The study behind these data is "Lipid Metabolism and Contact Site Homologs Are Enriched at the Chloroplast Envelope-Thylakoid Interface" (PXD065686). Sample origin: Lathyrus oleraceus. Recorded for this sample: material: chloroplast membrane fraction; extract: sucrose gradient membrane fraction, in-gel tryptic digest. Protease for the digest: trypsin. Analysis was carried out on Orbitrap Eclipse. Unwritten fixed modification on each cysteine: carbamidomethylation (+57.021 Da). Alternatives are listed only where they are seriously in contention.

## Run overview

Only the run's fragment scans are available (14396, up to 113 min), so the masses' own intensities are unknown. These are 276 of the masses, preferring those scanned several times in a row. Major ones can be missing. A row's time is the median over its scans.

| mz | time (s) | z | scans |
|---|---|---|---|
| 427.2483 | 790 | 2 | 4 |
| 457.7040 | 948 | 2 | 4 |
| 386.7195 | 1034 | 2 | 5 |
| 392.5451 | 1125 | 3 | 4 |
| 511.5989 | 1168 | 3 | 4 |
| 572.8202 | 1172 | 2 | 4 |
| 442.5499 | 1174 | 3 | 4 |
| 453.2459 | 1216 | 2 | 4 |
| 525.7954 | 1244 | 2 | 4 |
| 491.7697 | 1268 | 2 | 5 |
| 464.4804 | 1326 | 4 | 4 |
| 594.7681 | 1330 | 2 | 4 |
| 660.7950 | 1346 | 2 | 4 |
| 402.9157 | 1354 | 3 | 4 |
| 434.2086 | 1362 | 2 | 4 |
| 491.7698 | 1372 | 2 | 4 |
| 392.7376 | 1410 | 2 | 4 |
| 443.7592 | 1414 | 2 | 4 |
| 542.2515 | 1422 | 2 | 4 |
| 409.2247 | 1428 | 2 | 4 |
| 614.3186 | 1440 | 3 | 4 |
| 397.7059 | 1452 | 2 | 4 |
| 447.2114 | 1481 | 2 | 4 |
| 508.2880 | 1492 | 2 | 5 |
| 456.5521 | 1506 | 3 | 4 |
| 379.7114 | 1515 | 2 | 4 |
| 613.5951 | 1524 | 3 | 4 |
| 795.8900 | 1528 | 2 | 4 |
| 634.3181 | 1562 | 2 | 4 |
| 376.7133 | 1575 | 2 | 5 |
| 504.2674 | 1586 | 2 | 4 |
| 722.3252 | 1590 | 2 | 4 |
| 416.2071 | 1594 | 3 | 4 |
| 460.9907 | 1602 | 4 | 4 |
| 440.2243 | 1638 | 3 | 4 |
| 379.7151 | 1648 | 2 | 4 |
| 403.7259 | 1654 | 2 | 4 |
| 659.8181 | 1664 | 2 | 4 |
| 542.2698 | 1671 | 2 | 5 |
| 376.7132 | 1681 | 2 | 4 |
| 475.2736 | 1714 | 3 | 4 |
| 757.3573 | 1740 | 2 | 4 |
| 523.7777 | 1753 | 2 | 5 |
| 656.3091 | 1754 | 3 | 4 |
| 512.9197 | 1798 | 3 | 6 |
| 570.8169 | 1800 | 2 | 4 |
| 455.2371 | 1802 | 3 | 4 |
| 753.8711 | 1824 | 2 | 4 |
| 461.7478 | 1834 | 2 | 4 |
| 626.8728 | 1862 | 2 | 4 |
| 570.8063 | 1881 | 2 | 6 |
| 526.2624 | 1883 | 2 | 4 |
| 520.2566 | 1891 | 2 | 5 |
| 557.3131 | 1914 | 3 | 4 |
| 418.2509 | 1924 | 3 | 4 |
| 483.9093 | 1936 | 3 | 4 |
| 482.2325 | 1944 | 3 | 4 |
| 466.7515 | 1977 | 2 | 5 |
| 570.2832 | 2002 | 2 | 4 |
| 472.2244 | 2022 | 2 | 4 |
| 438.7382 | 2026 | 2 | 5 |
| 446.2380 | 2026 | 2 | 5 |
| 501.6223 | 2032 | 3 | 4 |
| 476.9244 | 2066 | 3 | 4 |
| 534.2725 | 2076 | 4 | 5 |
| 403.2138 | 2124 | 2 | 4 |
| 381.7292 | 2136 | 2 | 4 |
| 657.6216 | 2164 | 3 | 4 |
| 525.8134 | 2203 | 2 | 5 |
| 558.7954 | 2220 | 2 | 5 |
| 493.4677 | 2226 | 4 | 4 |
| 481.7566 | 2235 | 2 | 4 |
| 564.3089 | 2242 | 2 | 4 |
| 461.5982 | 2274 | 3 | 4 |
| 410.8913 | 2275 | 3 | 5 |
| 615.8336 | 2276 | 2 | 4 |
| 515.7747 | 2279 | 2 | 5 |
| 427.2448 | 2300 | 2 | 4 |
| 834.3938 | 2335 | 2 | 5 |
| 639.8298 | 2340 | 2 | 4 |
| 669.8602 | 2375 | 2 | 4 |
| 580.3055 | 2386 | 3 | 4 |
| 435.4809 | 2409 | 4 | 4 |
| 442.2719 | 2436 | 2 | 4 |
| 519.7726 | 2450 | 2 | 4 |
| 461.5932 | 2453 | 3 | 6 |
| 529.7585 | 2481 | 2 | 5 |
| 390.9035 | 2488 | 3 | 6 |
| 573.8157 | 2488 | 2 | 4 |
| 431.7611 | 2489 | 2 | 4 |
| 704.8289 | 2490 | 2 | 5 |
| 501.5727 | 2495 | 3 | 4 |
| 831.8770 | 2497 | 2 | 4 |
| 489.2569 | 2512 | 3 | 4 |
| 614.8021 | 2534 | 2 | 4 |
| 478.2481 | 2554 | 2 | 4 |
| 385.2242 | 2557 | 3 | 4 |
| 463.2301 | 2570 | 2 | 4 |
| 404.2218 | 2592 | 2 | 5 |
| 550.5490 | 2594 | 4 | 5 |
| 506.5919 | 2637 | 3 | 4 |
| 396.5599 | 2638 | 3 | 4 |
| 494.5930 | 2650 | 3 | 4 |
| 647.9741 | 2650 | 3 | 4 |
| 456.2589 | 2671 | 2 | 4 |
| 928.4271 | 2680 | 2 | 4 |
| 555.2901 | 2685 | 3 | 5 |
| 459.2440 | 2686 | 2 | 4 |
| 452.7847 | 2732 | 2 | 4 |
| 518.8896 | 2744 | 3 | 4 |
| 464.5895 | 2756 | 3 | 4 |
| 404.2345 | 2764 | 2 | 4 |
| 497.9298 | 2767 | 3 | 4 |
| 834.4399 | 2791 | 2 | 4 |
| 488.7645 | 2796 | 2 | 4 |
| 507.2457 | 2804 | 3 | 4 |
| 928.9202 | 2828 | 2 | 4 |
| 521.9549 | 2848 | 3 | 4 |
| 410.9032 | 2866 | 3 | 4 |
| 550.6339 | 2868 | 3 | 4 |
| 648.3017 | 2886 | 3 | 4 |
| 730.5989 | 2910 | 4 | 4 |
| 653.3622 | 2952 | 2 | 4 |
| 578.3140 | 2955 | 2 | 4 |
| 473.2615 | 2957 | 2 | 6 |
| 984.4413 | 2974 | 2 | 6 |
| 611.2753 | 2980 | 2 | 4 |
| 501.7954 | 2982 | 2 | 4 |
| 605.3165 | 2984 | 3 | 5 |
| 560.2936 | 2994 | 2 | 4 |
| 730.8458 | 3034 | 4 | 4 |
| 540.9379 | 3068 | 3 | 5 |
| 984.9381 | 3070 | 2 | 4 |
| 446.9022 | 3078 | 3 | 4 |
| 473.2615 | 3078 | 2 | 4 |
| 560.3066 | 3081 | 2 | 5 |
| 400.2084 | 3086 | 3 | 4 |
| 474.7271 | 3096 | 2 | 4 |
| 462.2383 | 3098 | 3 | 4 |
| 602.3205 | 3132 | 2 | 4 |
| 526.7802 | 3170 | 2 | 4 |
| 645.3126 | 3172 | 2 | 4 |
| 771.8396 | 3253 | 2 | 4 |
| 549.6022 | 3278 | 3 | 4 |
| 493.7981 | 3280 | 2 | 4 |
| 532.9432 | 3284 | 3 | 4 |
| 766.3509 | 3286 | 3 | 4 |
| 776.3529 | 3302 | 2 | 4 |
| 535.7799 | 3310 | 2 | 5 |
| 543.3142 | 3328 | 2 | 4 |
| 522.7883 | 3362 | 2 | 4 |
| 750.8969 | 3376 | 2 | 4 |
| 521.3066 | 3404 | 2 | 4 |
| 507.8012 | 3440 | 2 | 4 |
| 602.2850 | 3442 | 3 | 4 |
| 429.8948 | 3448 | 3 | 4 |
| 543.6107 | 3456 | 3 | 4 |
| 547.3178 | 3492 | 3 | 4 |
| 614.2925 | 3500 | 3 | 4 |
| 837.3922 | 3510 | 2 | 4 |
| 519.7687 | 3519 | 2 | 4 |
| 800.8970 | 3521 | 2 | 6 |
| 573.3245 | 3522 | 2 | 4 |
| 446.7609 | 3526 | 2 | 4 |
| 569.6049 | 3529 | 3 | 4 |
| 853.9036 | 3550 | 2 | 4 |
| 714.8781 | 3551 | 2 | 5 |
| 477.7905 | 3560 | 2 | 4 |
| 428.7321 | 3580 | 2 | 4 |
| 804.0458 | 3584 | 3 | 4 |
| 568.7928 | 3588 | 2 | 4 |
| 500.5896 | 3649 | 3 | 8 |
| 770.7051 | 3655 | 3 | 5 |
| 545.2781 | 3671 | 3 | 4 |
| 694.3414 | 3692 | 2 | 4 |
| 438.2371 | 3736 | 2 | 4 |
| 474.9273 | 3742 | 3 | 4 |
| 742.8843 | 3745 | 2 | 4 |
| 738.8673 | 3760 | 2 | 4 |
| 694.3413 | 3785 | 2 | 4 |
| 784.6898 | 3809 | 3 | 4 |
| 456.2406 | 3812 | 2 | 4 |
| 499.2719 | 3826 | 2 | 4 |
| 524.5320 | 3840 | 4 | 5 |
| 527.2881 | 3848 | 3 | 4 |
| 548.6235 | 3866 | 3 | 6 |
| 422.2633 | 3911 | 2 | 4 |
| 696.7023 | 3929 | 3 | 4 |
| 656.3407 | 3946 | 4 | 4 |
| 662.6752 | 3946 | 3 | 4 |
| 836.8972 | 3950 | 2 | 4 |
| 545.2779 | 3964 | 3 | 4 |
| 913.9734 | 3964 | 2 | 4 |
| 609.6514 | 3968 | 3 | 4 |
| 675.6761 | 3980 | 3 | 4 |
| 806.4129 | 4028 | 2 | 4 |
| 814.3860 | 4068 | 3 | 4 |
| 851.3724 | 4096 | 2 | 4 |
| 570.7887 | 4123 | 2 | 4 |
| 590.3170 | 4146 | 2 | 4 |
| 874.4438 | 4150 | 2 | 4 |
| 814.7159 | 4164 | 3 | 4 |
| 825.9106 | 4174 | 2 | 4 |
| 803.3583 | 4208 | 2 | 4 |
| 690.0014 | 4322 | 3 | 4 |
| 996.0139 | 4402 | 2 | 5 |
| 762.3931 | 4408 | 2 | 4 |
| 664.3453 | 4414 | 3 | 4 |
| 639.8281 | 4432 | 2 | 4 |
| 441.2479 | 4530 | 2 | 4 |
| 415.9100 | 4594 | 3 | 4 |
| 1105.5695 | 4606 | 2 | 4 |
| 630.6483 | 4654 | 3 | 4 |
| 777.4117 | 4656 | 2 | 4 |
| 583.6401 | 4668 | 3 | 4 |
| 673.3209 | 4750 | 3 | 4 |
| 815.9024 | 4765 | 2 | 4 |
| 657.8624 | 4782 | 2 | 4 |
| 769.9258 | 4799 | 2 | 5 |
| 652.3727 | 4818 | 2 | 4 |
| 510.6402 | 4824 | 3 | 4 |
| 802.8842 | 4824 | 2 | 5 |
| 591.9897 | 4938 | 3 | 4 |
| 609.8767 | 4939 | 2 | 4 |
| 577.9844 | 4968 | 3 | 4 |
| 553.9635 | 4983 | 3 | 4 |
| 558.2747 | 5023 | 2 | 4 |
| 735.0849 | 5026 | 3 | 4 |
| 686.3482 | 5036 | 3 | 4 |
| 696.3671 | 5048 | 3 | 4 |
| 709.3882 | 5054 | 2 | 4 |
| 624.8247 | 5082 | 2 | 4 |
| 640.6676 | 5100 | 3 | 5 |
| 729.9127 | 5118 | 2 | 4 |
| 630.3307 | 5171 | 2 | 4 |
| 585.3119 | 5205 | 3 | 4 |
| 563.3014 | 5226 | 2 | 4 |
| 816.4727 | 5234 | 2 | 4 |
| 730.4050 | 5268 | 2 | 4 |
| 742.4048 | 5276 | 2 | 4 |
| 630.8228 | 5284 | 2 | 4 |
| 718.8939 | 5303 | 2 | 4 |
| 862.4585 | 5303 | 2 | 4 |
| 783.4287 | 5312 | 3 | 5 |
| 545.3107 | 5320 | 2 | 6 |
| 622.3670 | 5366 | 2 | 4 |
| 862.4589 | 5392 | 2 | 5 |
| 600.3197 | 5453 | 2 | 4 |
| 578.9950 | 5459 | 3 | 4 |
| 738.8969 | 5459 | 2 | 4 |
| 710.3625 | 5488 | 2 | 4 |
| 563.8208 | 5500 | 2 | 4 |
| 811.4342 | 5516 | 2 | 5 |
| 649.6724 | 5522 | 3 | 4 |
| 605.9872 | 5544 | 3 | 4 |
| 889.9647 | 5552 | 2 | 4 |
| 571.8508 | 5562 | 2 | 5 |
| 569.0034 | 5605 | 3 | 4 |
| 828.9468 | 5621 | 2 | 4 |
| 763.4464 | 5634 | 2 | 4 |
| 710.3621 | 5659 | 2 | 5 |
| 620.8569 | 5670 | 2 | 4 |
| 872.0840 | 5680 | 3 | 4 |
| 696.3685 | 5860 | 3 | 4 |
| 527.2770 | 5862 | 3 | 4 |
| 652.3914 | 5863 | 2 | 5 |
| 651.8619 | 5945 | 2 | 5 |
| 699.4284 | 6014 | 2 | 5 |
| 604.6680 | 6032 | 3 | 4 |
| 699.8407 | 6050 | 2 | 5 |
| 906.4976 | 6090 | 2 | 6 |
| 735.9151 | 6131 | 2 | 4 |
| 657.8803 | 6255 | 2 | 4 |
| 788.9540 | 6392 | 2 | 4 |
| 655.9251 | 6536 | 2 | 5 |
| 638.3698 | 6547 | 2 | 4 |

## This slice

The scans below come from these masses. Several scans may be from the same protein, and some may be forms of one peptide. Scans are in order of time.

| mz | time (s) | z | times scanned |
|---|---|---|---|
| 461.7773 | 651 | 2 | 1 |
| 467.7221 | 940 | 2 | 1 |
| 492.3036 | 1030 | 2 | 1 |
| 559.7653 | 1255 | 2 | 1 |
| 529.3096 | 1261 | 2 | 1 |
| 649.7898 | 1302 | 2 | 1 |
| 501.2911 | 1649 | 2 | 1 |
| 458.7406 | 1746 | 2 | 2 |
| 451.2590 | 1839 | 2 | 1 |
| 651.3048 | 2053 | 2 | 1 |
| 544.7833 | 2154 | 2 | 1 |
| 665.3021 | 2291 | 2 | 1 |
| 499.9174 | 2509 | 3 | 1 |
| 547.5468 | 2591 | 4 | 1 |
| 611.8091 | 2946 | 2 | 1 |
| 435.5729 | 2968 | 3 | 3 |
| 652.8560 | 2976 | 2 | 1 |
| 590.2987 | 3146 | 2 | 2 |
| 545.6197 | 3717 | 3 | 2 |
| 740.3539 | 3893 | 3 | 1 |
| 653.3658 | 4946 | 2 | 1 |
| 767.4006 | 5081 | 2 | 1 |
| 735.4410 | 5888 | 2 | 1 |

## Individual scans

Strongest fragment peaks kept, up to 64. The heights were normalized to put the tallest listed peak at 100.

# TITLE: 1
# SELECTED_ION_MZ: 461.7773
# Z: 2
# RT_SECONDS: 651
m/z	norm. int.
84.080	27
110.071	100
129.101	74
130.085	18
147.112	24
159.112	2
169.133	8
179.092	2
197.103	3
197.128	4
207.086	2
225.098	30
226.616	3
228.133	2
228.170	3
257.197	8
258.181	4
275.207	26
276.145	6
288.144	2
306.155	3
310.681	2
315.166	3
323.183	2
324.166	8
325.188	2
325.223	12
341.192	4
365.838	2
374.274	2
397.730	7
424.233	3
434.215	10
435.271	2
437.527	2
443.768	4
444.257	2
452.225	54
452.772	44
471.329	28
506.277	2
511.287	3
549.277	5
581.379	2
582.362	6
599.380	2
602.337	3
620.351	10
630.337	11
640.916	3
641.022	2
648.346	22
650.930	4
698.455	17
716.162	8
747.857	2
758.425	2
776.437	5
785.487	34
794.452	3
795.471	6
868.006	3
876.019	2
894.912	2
Putative peptide: HSVQPVKK
Confidence: 99%
Annotation:
y1 147.112
y2 275.207
y3 374.274
y4 471.329
y6 698.455
y7 785.487
b2 225.098
b3 324.166
b4 452.225
b4^2 226.616
b5 549.277
b6 648.346
b7 776.437
y1-H2O 129.101
y1-NH3 130.085
y2-H2O 257.197
y2-NH3 258.181
y5-NH3 582.362
b2-H2O 207.086
b3-H2O 306.155
b4-H2O 434.215
b6-H2O 630.337
b7-H2O 758.425
a2 197.103
a4 424.233
a6 620.351
parent-H2O^2 452.772
int(PV-CO) 169.133
int(PV) 197.128
int(VQ) 228.133
int(VK) 228.170
int(SVQ) 315.166
int(VQP) 325.188
int(PVK) 325.223
immonium K-NH3 84.080
immonium H 110.071

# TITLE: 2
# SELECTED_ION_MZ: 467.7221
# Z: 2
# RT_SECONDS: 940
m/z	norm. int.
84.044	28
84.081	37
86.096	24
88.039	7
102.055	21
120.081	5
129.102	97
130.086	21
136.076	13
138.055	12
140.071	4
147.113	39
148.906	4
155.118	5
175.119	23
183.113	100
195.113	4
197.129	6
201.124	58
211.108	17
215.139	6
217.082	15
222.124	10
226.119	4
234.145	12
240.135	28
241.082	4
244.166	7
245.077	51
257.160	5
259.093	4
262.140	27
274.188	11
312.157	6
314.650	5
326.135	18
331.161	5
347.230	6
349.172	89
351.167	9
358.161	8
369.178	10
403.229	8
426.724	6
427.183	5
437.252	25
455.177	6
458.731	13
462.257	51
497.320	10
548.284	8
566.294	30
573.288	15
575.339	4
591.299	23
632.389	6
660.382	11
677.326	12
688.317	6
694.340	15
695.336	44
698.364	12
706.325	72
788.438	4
Putative peptide: EVDEISDK
Confidence: 99%
Annotation:
y1 147.113
y2 262.140
y3 349.172
y4 462.257
y5 591.299
y6 706.325
y1-H2O 129.102
y1-NH3 130.086
y3-H2O 331.161
y5-H2O 573.288
y6-H2O 688.317
b2-H2O 211.108
b3-H2O 326.135
b4-H2O 455.177
a1 102.055
a2 201.124
int(DEI) 358.161
immonium E-H2O 84.044
immonium K-NH3 84.081
immonium L/I 86.096
immonium D 88.039

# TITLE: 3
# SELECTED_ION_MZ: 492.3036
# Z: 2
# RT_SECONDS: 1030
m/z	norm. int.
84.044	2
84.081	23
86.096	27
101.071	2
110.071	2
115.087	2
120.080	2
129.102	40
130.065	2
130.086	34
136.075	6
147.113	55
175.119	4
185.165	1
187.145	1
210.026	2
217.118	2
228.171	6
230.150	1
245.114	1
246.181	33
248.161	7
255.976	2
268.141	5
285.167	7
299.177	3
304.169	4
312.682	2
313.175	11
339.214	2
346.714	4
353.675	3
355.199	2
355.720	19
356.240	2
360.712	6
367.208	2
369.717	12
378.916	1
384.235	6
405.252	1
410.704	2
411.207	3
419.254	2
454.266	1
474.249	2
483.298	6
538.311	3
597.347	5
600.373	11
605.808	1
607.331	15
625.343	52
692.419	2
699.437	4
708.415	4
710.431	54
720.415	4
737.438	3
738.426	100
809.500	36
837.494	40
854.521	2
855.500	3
Putative peptide: AGRVPGSIVK
Confidence: 99%
Annotation:
y1 147.113
y2 246.181
y6 600.373
y7 699.437
b3 285.167
b4 384.235
b6 538.311
b7 625.343
b7^2 313.175
b8 738.426
b8^2 369.717
b9 837.494
b9^2 419.254
y1-H2O 129.102
y1-NH3 130.086
y2-H2O 228.171
b3-NH3 268.141
b4-NH3 367.208
b7-H2O 607.331
b7-H2O^2 304.169
b8-H2O 720.415
b8-H2O^2 360.712
a2 101.071
a4 356.240
a7 597.347
a8 710.431
a9 809.500
parent-H2O^2 483.298
int(PGSI) 355.199
int(PGSIV) 454.266
immonium K-NH3 84.081
immonium L/I 86.096

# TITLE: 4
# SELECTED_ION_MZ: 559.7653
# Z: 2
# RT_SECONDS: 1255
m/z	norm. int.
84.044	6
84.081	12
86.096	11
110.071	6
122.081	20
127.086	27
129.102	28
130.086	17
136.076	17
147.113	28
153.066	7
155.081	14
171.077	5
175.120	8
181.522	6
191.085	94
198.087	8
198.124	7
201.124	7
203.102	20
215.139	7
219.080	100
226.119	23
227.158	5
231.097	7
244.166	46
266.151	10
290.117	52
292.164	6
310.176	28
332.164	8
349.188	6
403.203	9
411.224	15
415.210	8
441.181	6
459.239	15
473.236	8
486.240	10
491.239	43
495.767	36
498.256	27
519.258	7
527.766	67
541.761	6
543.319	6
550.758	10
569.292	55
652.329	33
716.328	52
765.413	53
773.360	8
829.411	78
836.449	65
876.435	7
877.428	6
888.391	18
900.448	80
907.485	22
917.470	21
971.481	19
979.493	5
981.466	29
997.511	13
Putative peptide: M[Oxidation]AALM[Oxidation]ASTYK
Confidence: 99%
Annotation:
y1 147.113
y2 310.176
y3 411.224
y4 498.256
y5 569.292
y6 716.328
y7 829.411
y7^2 415.210
y8 900.448
y9 971.481
b2 219.080
b3 290.117
b4 403.203
y1-H2O 129.102
y1-NH3 130.086
y2-H2O 292.164
y6-CH4SO 652.329
y7-CH4SO 765.413
y8-CH4SO 836.449
y9-CH4SO 907.485
b2-CH4SO 155.081
b3-CH4SO 226.119
b5-CH4SO 486.240
a2 191.085
parent-CH4SO^2 527.766
parent-H2O^2 550.758
int(ALM[Oxidation]) 332.164
immonium K-NH3 84.081
immonium L/I 86.096
immonium Y 136.076

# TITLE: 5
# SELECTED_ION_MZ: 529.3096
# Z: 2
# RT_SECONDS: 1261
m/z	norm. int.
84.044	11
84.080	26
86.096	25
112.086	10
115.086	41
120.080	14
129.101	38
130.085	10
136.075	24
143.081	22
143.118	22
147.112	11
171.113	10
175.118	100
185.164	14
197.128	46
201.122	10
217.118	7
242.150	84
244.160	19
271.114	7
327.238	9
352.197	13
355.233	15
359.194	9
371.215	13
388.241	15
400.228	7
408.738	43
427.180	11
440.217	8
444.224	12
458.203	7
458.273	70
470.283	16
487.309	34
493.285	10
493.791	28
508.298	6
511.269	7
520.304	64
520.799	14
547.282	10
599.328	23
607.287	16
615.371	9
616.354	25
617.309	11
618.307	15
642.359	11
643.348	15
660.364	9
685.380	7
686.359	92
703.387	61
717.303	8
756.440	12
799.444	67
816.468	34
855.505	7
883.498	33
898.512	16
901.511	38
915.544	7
Putative peptide: AAVLSEVGRR
Confidence: 99%
Annotation:
y1 175.118
y3 388.241
y4 487.309
y5 616.354
y6 703.387
y6^2 352.197
y7 816.468
y7^2 408.738
y8 915.544
y8^2 458.273
y9^2 493.791
b2 143.081
b3 242.150
b4 355.233
b9 883.498
y3-NH3 371.215
y4-NH3 470.283
y5-NH3 599.328
y6-NH3 686.359
y7-NH3 799.444
y7-NH3^2 400.228
y8-NH3 898.512
a2 115.086
a4 327.238
a9 855.505
parent-H2O^2 520.304
parent-NH3^2 520.799
int(AV-CO) 143.118
int(AV) 171.113
int(LS) 201.122
immonium E-H2O 84.044
immonium L/I 86.096
immonium R-NH3 112.086

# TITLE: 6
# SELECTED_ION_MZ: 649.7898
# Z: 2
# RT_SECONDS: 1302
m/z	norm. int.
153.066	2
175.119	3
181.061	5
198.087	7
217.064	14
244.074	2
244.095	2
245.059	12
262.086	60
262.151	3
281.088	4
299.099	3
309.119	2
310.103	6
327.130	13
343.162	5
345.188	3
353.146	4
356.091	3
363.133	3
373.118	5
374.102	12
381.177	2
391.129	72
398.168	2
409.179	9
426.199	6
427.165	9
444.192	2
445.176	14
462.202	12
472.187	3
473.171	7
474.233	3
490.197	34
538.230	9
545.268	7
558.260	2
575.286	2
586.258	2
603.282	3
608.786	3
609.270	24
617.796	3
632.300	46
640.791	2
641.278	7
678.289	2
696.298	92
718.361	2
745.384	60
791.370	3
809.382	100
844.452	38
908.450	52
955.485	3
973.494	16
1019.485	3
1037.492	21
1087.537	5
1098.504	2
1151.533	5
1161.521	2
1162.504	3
Putative peptide: M[Oxidation]NEVISAEM[Oxidation]SR
Confidence: 99%
Annotation:
y1 175.119
y2 262.151
y4 538.230
y5 609.270
y6 696.298
y7 809.382
y8 908.450
y9 1037.492
y10 1151.533
b2 262.086
b3 391.129
b4 490.197
b5 603.282
y3-CH4SO 345.188
y4-CH4SO 474.233
y5-CH4SO 545.268
y6-CH4SO 632.300
y6-H2O 678.289
y7-CH4SO 745.384
y7-H2O 791.370
y8-CH4SO 844.452
y9-CH4SO 973.494
y9-H2O 1019.485
y10-CH4SO 1087.537
b2-CH4SO 198.087
b2-H2O 244.074
b2-NH3 245.059
b3-CH4SO 327.130
b3-H2O 373.118
b3-NH3 374.102
b4-CH4SO 426.199
b4-H2O 472.187
b4-NH3 473.171
b5-NH3 586.258
a3 363.133
a4 462.202
a5 575.286
parent-NH3^2 641.278
int(NE) 244.095
int(NEV) 343.162

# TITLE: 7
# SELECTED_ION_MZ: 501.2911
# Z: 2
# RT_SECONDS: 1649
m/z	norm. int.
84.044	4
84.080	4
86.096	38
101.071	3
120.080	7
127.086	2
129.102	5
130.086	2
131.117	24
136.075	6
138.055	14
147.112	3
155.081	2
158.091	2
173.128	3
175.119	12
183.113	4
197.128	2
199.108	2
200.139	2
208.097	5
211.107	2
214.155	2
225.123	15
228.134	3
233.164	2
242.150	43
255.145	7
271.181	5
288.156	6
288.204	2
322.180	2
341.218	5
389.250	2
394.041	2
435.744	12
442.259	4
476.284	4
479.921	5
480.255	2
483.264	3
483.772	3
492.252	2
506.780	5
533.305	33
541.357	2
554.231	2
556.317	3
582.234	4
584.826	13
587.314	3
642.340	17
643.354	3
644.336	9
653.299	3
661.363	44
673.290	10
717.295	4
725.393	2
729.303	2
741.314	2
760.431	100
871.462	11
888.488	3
Putative peptide: LQVQGSTLR
Confidence: 99%
Annotation:
y1 175.119
y2 288.204
y3 389.250
y4 476.284
y5 533.305
y6 661.363
y7 760.431
y8 888.488
b2 242.150
b3 341.218
y1-NH3 158.091
y6-H2O 643.354
y6-NH3 644.336
y6-H2O^2 322.180
y8-NH3 871.462
y8-H2O^2 435.744
b2-NH3 225.123
a2 214.155
int(QV-CO) 200.139
int(QV) 228.134
immonium Q-NH3 84.044
immonium L/I 86.096
immonium Q 101.071

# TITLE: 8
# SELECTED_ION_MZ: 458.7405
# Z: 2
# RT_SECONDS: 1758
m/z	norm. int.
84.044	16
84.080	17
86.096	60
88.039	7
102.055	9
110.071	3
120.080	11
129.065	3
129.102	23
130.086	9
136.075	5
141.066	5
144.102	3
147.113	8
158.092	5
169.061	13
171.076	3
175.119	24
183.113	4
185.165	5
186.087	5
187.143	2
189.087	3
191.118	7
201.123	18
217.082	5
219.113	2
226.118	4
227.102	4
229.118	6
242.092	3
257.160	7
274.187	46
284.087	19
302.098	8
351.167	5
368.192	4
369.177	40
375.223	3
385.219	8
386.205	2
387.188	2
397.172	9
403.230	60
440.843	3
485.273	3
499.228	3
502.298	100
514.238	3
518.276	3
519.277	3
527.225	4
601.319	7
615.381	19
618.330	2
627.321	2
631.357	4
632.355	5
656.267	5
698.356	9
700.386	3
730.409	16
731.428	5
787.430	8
Putative peptide: EGDIVEVR
Confidence: 99%
Annotation:
y1 175.119
y2 274.187
y3 403.230
y4 502.298
y5 615.381
y6 730.409
y7 787.430
b3 302.098
y1-NH3 158.092
y2-NH3 257.160
y3-H2O 385.219
y3-NH3 386.205
y4-NH3 485.273
b2-H2O 169.061
b3-H2O 284.087
b4-H2O 397.172
a1 102.055
int(DI-CO) 201.123
int(DI) 229.118
immonium E-H2O 84.044
immonium L/I 86.096
immonium D 88.039

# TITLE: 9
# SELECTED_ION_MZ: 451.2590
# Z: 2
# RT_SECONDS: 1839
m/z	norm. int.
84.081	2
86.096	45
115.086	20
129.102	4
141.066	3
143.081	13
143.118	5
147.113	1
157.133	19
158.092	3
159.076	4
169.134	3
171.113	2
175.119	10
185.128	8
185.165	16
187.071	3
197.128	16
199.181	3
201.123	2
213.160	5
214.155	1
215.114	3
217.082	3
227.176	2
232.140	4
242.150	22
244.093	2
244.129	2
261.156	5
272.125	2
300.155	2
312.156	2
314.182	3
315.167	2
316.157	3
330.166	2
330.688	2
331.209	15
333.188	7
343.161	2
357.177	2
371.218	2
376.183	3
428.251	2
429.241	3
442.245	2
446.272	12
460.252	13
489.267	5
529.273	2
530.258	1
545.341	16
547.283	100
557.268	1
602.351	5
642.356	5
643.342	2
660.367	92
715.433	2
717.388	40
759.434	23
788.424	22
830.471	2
Compared with scan 5, this peptide measures about 156.10 Da lighter. The peaks in common include that scan's b2, b3 and y1. Shifted by that mass: scan 5's y3 to 232.140 (y2 here), y4 to 331.209 (y3 here), y5 to 460.252 (y4 here), y6 to 547.283 (y5 here), y7 to 660.367 (y6 here).
Putative peptide: AAVLSEVGR
Confidence: 99%
Annotation:
y1 175.119
y2 232.140
y3 331.209
y4 460.252
y5 547.283
y6 660.367
y6^2 330.688
y7 759.434
y8 830.471
b2 143.081
b3 242.150
y1-NH3 158.092
y2-NH3 215.114
y3-NH3 314.182
y5-H2O 529.273
y5-NH3 530.258
y6-H2O 642.356
y6-NH3 643.342
y7-H2O^2 371.218
a2 115.086
a3 214.155
int(AV-CO) 143.118
int(AV) 171.113
int(VL-CO) 185.165
int(LS) 201.123
int(VL) 213.160
int(SE) 217.082
int(LSE-H2O) 312.156
int(LSE) 330.166
immonium L/I 86.096

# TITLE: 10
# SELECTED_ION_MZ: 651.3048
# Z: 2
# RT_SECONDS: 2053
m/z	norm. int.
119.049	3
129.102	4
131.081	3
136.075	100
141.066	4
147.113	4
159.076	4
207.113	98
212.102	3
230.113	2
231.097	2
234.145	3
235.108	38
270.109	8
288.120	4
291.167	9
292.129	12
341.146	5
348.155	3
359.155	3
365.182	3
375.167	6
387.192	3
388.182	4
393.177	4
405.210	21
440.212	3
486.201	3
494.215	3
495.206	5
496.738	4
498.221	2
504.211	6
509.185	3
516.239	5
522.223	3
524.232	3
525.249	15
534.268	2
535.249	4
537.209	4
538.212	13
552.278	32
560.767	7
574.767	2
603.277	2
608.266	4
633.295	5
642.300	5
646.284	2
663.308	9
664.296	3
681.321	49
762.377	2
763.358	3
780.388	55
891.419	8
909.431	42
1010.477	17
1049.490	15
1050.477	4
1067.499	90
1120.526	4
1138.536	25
Putative peptide: YAGTEVEFNGSK
Confidence: 99%
Annotation:
y1 147.113
y2 234.145
y3 291.167
y4 405.210
y5 552.278
y6 681.321
y7 780.388
y8 909.431
y9 1010.477
y10 1067.499
y11 1138.536
b2 235.108
b3 292.129
b4 393.177
b5 522.223
y1-H2O 129.102
y4-NH3 388.182
y5-H2O 534.268
y5-NH3 535.249
y6-H2O 663.308
y6-NH3 664.296
y7-H2O 762.377
y7-NH3 763.358
y8-H2O 891.419
y9-H2O^2 496.738
y10-H2O 1049.490
y10-NH3 1050.477
y10-H2O^2 525.249
y11-H2O 1120.526
y11-H2O^2 560.767
b4-H2O 375.167
b5-H2O 504.211
b6-H2O 603.277
a2 207.113
a4 365.182
parent-H2O^2 642.300
int(GT-CO) 131.081
int(GT-H2O) 141.066
int(GT) 159.076
int(AGT-H2O) 212.102
int(AGT) 230.113
int(TE) 231.097
int(GTE-H2O) 270.109
int(GTE) 288.120
int(AGTE) 359.155
immonium Y 136.075

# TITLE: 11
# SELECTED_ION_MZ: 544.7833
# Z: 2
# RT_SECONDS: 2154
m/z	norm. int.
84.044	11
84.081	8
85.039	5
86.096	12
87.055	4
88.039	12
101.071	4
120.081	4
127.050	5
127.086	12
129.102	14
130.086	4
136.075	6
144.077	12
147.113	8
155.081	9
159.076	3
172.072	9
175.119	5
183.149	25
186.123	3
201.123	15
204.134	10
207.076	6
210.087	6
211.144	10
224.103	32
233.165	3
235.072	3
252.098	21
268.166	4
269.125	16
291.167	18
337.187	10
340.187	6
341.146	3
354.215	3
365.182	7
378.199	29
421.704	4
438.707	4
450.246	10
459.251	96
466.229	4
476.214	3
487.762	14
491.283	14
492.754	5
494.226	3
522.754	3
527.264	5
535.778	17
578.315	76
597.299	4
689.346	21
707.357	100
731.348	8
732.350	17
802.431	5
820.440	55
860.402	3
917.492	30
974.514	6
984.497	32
Putative peptide: NGPLESLSSGK
Confidence: 99%
Annotation:
y1 147.113
y2 204.134
y3 291.167
y4 378.199
y5 491.283
y6 578.315
y7 707.357
y8 820.440
y9 917.492
y9^2 459.251
y10 974.514
y10^2 487.762
b2 172.072
b3 269.125
y1-H2O 129.102
y1-NH3 130.086
y2-H2O 186.123
y7-H2O 689.346
y8-H2O 802.431
y9-H2O^2 450.246
b3-NH3 252.098
b4-NH3 365.182
b5-NH3 494.226
a1 87.055
a2 144.077
parent-H2O^2 535.778
int(GP-CO) 127.086
int(GP) 155.081
int(PL-CO) 183.149
int(SL) 201.123
int(PL) 211.144
int(GPL) 268.166
int(PLE) 340.187
immonium E-H2O 84.044
immonium K-NH3 84.081
immonium L/I 86.096

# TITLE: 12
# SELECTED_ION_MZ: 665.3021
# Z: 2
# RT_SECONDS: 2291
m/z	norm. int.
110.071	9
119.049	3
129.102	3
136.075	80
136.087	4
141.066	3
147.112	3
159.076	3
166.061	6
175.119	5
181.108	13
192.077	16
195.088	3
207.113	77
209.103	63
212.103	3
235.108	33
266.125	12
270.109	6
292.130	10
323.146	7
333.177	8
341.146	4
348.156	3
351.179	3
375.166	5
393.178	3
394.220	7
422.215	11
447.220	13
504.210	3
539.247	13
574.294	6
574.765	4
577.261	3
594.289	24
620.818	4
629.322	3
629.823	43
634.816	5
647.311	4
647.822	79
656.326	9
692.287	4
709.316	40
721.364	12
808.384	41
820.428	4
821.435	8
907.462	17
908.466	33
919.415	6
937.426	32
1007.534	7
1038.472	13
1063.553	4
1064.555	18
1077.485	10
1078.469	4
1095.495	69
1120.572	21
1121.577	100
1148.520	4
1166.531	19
Putative peptide: YAGTEVDFNGEK
Confidence: 99%
Annotation:
y1 147.112
y3 333.177
y4 447.220
y5 594.289
y6 709.316
y7 808.384
y8 937.426
y9 1038.472
y10 1095.495
y11 1166.531
b2 235.108
b3 292.130
b4 393.178
y1-H2O 129.102
y5-NH3 577.261
y6-NH3 692.287
y8-H2O 919.415
y10-H2O 1077.485
y10-NH3 1078.469
y10-H2O^2 539.247
y11-H2O 1148.520
y11-H2O^2 574.765
b4-H2O 375.166
b5-H2O 504.210
a2 207.113
int(GT-H2O) 141.066
int(GT) 159.076
immonium Y 136.075

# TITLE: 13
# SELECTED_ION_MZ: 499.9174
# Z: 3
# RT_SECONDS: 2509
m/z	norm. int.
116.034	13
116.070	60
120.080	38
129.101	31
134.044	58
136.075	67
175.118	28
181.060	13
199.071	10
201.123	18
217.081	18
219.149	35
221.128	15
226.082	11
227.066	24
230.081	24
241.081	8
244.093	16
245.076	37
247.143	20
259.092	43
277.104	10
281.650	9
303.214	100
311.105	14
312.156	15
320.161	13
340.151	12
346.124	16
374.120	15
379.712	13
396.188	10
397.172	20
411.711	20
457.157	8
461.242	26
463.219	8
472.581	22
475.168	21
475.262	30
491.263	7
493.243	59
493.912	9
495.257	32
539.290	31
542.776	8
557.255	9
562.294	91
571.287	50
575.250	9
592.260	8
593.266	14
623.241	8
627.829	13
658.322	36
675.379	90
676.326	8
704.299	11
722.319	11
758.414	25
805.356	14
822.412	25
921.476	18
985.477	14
Putative peptide: QDIGVYM[Oxidation]LSGDKR
Confidence: 99%
Annotation:
y1 175.118
y2 303.214
y4 475.262
y5 562.294
y5^2 281.650
y6 675.379
y7 822.412
y7^2 411.711
y8 985.477
y8^2 493.243
y9^2 542.776
y10^2 571.287
y11^2 627.829
b2 244.093
b6 676.326
y7-CH4SO 758.414
y7-CH4SO^2 379.712
y8-CH4SO 921.476
y8-CH4SO^2 461.242
y10-CH4SO^2 539.290
b2-H2O 226.082
b2-NH3 227.066
b3-NH3 340.151
b4-H2O 396.188
b4-NH3 397.172
b5-H2O 495.257
b6-H2O 658.322
b7-H2O 805.356
parent-H2O^3 493.912
int(LS) 201.123
int(YM[Oxidation]) 311.105
int(GVY) 320.161
immonium Y 136.075

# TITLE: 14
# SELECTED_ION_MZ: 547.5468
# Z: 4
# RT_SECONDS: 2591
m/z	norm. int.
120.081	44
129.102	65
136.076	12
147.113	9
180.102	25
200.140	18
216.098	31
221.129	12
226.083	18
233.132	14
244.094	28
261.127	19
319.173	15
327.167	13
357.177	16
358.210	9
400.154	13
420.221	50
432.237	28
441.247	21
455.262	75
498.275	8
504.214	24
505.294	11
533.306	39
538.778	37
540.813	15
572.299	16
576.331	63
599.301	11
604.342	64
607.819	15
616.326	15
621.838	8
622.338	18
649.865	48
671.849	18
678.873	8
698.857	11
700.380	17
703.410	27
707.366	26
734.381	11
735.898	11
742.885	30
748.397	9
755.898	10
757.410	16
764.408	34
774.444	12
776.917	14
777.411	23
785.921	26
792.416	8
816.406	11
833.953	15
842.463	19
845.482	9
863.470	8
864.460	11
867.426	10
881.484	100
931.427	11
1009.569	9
Putative peptide: RFQPSKPSTNAQAAVALTSGR
Confidence: 99%
Annotation:
y3 319.173
y4 420.221
y5 533.306
y6 604.342
y7 703.410
y8 774.444
y9 845.482
b3 432.237
b5 616.326
b10^2 572.299
b11^2 607.819
b12^2 671.849
b13^2 707.366
b14^2 742.885
b15^2 792.416
b5-NH3 599.301
b13-NH3^2 698.857
int(QPSK) 441.247
immonium F 120.081
Probably co-isolated: NELM[Oxidation]LGNTFAAKPNSKPPNK, 4+, precursor 547.54. Ions: y1 147.113, b2 244.094, b3 357.177, y3 358.210, y4 455.262, b4 504.214, y8 881.484

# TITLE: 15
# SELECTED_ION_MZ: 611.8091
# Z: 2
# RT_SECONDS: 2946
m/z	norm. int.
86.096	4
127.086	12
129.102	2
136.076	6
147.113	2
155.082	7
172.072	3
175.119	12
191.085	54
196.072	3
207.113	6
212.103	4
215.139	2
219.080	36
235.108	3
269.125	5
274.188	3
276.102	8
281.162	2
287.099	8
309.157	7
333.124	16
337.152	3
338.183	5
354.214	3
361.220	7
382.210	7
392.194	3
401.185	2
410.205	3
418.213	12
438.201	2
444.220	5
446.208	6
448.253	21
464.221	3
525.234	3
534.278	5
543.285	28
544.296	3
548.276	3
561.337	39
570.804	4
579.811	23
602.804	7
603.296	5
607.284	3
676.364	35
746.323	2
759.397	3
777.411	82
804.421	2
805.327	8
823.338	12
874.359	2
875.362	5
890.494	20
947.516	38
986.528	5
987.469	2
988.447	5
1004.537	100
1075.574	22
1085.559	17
Putative peptide: M[Oxidation]AGGLTDLSSVR
Confidence: 99%
Annotation:
y1 175.119
y2 274.188
y3 361.220
y4 448.253
y5 561.337
y6 676.364
y7 777.411
y8 890.494
y9 947.516
y10 1004.537
y11 1075.574
b2 219.080
b3 276.102
b4 333.124
b5 446.208
y7-H2O 759.397
y10-H2O 986.528
b2-CH4SO 155.082
b3-CH4SO 212.103
b4-CH4SO 269.125
b5-CH4SO 382.210
a2 191.085
a5 418.213
parent-CH4SO^2 579.811
parent-H2O^2 602.804
parent-NH3^2 603.296
int(LT) 215.139
immonium L/I 86.096

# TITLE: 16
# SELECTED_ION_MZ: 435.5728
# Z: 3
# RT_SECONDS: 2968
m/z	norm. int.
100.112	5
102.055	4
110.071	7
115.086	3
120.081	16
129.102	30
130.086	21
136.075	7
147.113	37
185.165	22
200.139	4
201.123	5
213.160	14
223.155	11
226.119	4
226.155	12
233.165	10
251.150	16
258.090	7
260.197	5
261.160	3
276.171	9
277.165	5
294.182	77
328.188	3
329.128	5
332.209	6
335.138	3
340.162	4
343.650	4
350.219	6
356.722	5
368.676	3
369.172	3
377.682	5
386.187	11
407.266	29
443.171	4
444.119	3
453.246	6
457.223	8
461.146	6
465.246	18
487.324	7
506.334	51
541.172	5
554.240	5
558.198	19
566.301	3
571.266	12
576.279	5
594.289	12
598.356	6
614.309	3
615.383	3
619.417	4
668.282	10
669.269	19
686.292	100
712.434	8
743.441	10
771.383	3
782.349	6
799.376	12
Putative peptide: KPCANDIVIFK
Confidence: 99%
Annotation:
y1 147.113
y2 294.182
y3 407.266
y4 506.334
y5 619.417
b2 226.155
b3 386.187
b4 457.223
b5 571.266
b6 686.292
b6^2 343.650
b7 799.376
y1-H2O 129.102
y1-NH3 130.086
y2-H2O 276.171
b5-NH3 554.240
b6-H2O 668.282
b6-NH3 669.269
b6-NH3^2 335.138
b7-NH3 782.349
a7 771.383
int(IV-CO) 185.165
int(IV) 213.160
int(IF-CO) 233.165
int(PC) 258.090
int(IF) 261.160
int(DIV) 328.188
int(PCA) 329.128
int(PCAN) 443.171
int(CAND) 461.146
int(PCAND) 558.198
immonium F 120.081
Probably co-isolated: HLVDEPQNLIK, 3+, precursor 435.91. Ions: b2 251.150, y2 260.197, b3 350.219, b4 465.246, y4 487.324, b5 594.289, y5 615.383, y6 712.434

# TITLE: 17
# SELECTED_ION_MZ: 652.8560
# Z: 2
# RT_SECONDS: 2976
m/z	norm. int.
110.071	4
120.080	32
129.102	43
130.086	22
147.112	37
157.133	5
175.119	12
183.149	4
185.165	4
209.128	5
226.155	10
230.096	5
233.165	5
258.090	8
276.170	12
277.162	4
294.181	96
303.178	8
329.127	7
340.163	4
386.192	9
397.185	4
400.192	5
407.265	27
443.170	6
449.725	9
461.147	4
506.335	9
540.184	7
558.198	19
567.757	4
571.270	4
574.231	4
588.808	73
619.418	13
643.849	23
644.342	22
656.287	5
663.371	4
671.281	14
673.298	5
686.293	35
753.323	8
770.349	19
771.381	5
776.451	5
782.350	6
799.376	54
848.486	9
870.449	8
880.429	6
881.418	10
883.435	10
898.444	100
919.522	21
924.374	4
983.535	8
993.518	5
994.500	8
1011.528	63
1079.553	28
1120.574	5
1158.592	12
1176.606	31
Same neutral mass as scan 16, in a different charge state and at about the same time. Shared peaks include that scan's b5, b6, b7, y1, y2, y3, y4 and y5.
Putative peptide: KPCANDIVIFK
Confidence: 99%
Annotation:
y1 147.112
y2 294.181
y3 407.265
y4 506.335
y5 619.418
y7 848.486
y8 919.522
y9 1079.553
y10 1176.606
y10^2 588.808
b2 226.155
b5 571.270
b6 686.293
b7 799.376
b7^2 400.192
b8 898.444
b8^2 449.725
b9 1011.528
b10 1158.592
y1-H2O 129.102
y1-NH3 130.086
y2-H2O 276.170
b2-NH3 209.128
b7-NH3 782.350
b8-H2O 880.429
b8-NH3 881.418
b9-H2O 993.518
b9-NH3 994.500
a7 771.381
a8 870.449
a9 983.535
parent-H2O^2 643.849
parent-NH3^2 644.342
int(PC-CO) 230.096
int(PC) 258.090
int(PCA) 329.127
int(PCAN) 443.170
int(CAND) 461.147
int(PCAND) 558.198
int(PCANDI) 671.281
immonium F 120.080

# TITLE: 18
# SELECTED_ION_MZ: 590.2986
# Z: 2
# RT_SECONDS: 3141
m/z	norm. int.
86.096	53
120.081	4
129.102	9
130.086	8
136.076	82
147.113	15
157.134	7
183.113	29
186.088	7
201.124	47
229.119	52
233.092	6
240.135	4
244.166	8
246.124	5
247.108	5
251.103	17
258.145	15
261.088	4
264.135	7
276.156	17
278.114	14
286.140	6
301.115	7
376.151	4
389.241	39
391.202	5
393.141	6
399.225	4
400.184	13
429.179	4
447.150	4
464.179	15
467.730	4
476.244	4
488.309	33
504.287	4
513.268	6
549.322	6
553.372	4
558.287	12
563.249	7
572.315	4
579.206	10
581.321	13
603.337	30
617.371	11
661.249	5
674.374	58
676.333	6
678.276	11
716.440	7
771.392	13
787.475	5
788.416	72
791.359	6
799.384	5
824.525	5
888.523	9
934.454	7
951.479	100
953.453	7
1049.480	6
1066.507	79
Putative peptide: IDYNADVLEK
Confidence: 99%
Annotation:
y1 147.113
y2 276.156
y3 389.241
y4 488.309
y5 603.337
y6 674.374
y7 788.416
y8 951.479
y8^2 476.244
y9 1066.507
b2 229.119
b7 791.359
y1-H2O 129.102
y1-NH3 130.086
y2-H2O 258.145
y7-NH3 771.392
y8-NH3 934.454
y8-NH3^2 467.730
y9-NH3 1049.480
a2 201.124
int(NA) 186.088
int(YN) 278.114
int(ADV) 286.140
int(NAD) 301.115
int(DYN) 393.141
int(ADVL) 399.225
int(NADV) 400.184
int(DYNA) 464.179
immonium L/I 86.096
immonium Y 136.076

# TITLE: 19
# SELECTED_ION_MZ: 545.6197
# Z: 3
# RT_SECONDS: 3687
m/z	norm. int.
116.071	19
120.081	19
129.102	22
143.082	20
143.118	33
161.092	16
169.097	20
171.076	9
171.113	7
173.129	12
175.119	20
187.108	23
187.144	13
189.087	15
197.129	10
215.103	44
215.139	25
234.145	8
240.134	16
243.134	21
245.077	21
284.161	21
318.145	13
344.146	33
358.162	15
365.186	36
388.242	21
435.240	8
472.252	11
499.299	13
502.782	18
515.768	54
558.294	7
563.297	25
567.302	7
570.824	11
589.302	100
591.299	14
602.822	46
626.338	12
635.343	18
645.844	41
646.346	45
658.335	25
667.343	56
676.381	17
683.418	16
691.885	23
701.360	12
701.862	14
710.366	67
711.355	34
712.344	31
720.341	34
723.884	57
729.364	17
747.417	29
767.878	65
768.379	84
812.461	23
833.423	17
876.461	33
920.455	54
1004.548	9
Putative peptide: STLEAEKEALQM[Oxidation]LR
Confidence: 99%
Annotation:
y1 175.119
y3 435.240
y4 563.297
y5 676.381
y6 747.417
y7 876.461
y8 1004.548
y8^2 502.782
y9^2 567.302
y10^2 602.822
y11^2 667.343
y12^2 723.884
b2 189.087
y4-CH4SO 499.299
y6-CH4SO 683.418
y7-CH4SO 812.461
y9-H2O^2 558.294
y10-CH4SO^2 570.824
y11-CH4SO^2 635.343
y11-H2O^2 658.335
y12-CH4SO^2 691.885
b2-H2O 171.076
b3-H2O 284.161
a2 161.092

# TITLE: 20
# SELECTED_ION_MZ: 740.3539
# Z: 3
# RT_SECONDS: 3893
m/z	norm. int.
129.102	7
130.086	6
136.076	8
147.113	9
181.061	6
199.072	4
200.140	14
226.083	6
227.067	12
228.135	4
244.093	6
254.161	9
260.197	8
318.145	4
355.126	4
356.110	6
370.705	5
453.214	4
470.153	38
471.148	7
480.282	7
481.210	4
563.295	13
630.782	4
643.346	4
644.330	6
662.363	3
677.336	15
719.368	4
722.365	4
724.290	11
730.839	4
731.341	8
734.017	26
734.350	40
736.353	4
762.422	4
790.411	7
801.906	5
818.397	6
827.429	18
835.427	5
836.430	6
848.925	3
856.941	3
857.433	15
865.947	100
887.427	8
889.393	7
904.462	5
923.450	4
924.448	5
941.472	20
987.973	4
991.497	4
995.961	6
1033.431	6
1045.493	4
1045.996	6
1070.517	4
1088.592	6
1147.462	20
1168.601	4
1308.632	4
Putative peptide: unassigned

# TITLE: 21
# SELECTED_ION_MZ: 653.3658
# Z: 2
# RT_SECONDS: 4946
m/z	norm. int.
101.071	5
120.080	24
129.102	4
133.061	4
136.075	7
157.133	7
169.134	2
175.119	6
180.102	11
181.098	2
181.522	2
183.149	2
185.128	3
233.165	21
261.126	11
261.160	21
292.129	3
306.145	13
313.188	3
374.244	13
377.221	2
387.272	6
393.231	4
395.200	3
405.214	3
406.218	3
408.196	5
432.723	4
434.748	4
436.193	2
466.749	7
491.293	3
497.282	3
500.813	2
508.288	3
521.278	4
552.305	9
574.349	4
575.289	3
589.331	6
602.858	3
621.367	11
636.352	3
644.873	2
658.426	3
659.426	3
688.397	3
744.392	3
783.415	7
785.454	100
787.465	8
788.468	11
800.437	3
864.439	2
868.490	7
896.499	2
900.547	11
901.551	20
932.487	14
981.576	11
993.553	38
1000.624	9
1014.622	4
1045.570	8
Putative peptide: IFLM[Oxidation]PVSDVIR
Confidence: 99%
Annotation:
y1 175.119
y3 387.272
y5 589.331
y6 688.397
y7 785.454
y7^2 393.231
y8 932.487
y8^2 466.749
y9 1045.570
b2 261.160
b3 374.244
b4 521.278
y8-CH4SO 868.490
y8-CH4SO^2 434.748
y9-CH4SO 981.576
a2 233.165
parent-CH4SO^2 621.367
int(LM[Oxidation]) 261.126
int(FLM[Oxidation]) 408.196
immonium F 120.080
Probably co-isolated: TGFVLEEILRK, 2+, precursor 652.88. Ions: b3 306.145, b4 405.214, y5 658.426, y6 787.465, y7 900.547

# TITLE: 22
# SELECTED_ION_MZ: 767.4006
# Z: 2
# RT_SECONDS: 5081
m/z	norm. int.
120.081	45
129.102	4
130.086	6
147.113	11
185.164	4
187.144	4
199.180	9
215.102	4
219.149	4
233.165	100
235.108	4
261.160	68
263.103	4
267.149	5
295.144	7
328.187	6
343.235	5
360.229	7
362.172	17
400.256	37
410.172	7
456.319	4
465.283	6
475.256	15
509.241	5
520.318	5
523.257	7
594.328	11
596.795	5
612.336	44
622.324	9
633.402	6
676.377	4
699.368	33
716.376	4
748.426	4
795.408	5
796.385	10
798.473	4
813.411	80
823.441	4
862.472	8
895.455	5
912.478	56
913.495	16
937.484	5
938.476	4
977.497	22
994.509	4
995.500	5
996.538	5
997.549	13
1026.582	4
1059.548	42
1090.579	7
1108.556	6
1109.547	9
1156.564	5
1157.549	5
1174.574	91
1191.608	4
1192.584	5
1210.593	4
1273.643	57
Putative peptide: FLVDFVNSPDGPVK
Confidence: 99%
Annotation:
y1 147.113
y3 343.235
y4 400.256
y6 612.336
y7 699.368
y8 813.411
y9 912.478
y10 1059.548
y11 1174.574
y12 1273.643
b2 261.160
b3 360.229
b4 475.256
b5 622.324
y1-H2O 129.102
y1-NH3 130.086
y6-H2O 594.328
y8-NH3 796.385
y9-NH3 895.455
y11-H2O 1156.564
y11-NH3 1157.549
a2 233.165
int(VD) 215.102
int(DF-CO) 235.108
int(DF) 263.103
int(LVD) 328.187
int(VDF) 362.172
immonium F 120.081
Probably co-isolated: IITHPNFNGNTLDNDIM[Oxidation]LIK, 3+, precursor 767.06. Ions: b4 465.283, y4 520.318, y5 633.402, b6 676.377, y6 748.426, y7 862.472, b8 937.484, y8 977.497, b9 994.509, y9 1090.579, b10 1108.556

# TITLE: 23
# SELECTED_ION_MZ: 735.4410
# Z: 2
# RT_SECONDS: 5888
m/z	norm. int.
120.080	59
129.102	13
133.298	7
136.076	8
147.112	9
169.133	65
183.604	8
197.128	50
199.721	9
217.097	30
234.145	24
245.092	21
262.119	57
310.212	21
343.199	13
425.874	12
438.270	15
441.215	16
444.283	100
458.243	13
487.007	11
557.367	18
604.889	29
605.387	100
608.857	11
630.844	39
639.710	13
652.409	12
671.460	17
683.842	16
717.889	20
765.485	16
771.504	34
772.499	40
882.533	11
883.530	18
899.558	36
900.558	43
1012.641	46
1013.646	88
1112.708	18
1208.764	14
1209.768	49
Putative peptide: FNPVIQTLLPLSK
Confidence: 99%
Annotation:
y1 147.112
y2 234.145
y4 444.283
y5 557.367
y7 771.504
y8 899.558
y9 1012.641
y11 1208.764
y11^2 604.889
b2 262.119
b4 458.243
y1-H2O 129.102
y8-NH3 882.533
b2-NH3 245.092
b4-NH3 441.215
int(PVI) 310.212
int(IQT) 343.199
int(PVIQ) 438.270
int(PVIQTL) 652.409
immonium F 120.080

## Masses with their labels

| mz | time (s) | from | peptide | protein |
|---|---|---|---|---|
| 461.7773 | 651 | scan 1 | HSVQPVKK | Rho termination factor-like N-terminal domain-containing protein (A0A9D5A4I8) |
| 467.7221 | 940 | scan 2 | EVDEISDK | SLH domain-containing protein (A0A9D4YFH8) |
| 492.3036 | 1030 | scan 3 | AGRVPGSIVK | Protein RETICULATA-RELATED 4 (A0A9D5A168) |
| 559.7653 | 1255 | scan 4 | M[Oxidation]AALM[Oxidation]ASTYK | Zeaxanthin epoxidase, chloroplastic (A0A9D4XFT2) |
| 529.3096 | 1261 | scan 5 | AAVLSEVGRR | SLH domain-containing protein (A0A9D4YFH8) |
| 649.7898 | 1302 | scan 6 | M[Oxidation]NEVISAEM[Oxidation]SR | SLH domain-containing protein (A0A9D4YFH8) |
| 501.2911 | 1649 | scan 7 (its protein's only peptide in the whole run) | LQVQGSTLR | Uncharacterized protein (A0A9D4X133) (rests on one peptide) |
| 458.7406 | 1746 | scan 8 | EGDIVEVR | signal peptidase I (A0A9D4ZUE7) |
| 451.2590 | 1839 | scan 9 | AAVLSEVGR | SLH domain-containing protein (A0A9D4YFH8) |
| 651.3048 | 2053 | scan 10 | YAGTEVEFNGSK | 20 kDa chaperonin, chloroplastic (A0A9D4X7V9) |
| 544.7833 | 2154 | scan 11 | NGPLESLSSGK | Rho termination factor-like N-terminal domain-containing protein (A0A9D5A4I8) |
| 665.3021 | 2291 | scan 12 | YAGTEVDFNGEK | 20 kDa chaperonin, chloroplastic (A0A9D5GY82) |
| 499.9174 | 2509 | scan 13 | QDIGVYM[Oxidation]LSGDKR | Polyamine N-acetyltransferase 1 (A0A9D4VMG0) |
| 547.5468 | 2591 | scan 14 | RFQPSKPSTNAQAAVALTSGR | SLH domain-containing protein (A0A9D4YFH8) |
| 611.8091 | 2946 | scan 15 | M[Oxidation]AGGLTDLSSVR | Beta-galactosidase (A0A9D4XTJ1) |
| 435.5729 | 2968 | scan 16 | KPCANDIVIFK | signal peptidase I (A0A9D4ZUE7) |
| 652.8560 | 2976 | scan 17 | KPCANDIVIFK | signal peptidase I (A0A9D4ZUE7) |
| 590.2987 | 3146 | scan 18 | IDYNADVLEK | AB hydrolase-1 domain-containing protein (A0A9D4X8V8) |
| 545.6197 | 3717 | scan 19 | STLEAEKEALQM[Oxidation]LR | SLH domain-containing protein (A0A9D4YFH8) |
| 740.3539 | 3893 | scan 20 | no label | - |
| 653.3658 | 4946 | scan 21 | IFLM[Oxidation]PVSDVIR | Beta-galactosidase (A0A9D4XTJ1) |
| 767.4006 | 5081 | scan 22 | FLVDFVNSPDGPVK | AB hydrolase-1 domain-containing protein (A0A9D4X8V8) |
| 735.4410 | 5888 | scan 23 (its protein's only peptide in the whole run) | FNPVIQTLLPLSK | ATP synthase gamma chain, chloroplastic (A0A9D5AJ54) (rests on one peptide) |

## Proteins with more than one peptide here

- Scans 1 and 11: 2 peptides of Rho termination factor-like N-terminal domain-containing protein (KIW84_061499, A0A9D5A4I8). These scans cover residues 109-119 and 180-187 of its 374 residues.
- Scans 2, 5, 6, 9, 14 and 19: 6 peptides of SLH domain-containing protein (KIW84_022914, A0A9D4YFH8). These scans cover residues 324-355, 443-450, 484-497 and 511-520 of its 527 residues.
- Scans 8, 16 and 17: 2 peptides of signal peptidase I (KIW84_070406, A0A9D4ZUE7). These scans cover residues 171-181 and 205-212 of its 310 residues.
- Scans 15 and 21: 2 peptides of Beta-galactosidase (KIW84_030866, A0A9D4XTJ1). These scans cover residues 191-201 and 214-225 of its 227 residues.
- Scans 18 and 22: 2 peptides of AB hydrolase-1 domain-containing protein (KIW84_041668, A0A9D4X8V8). These scans cover residues 136-159 of its 370 residues.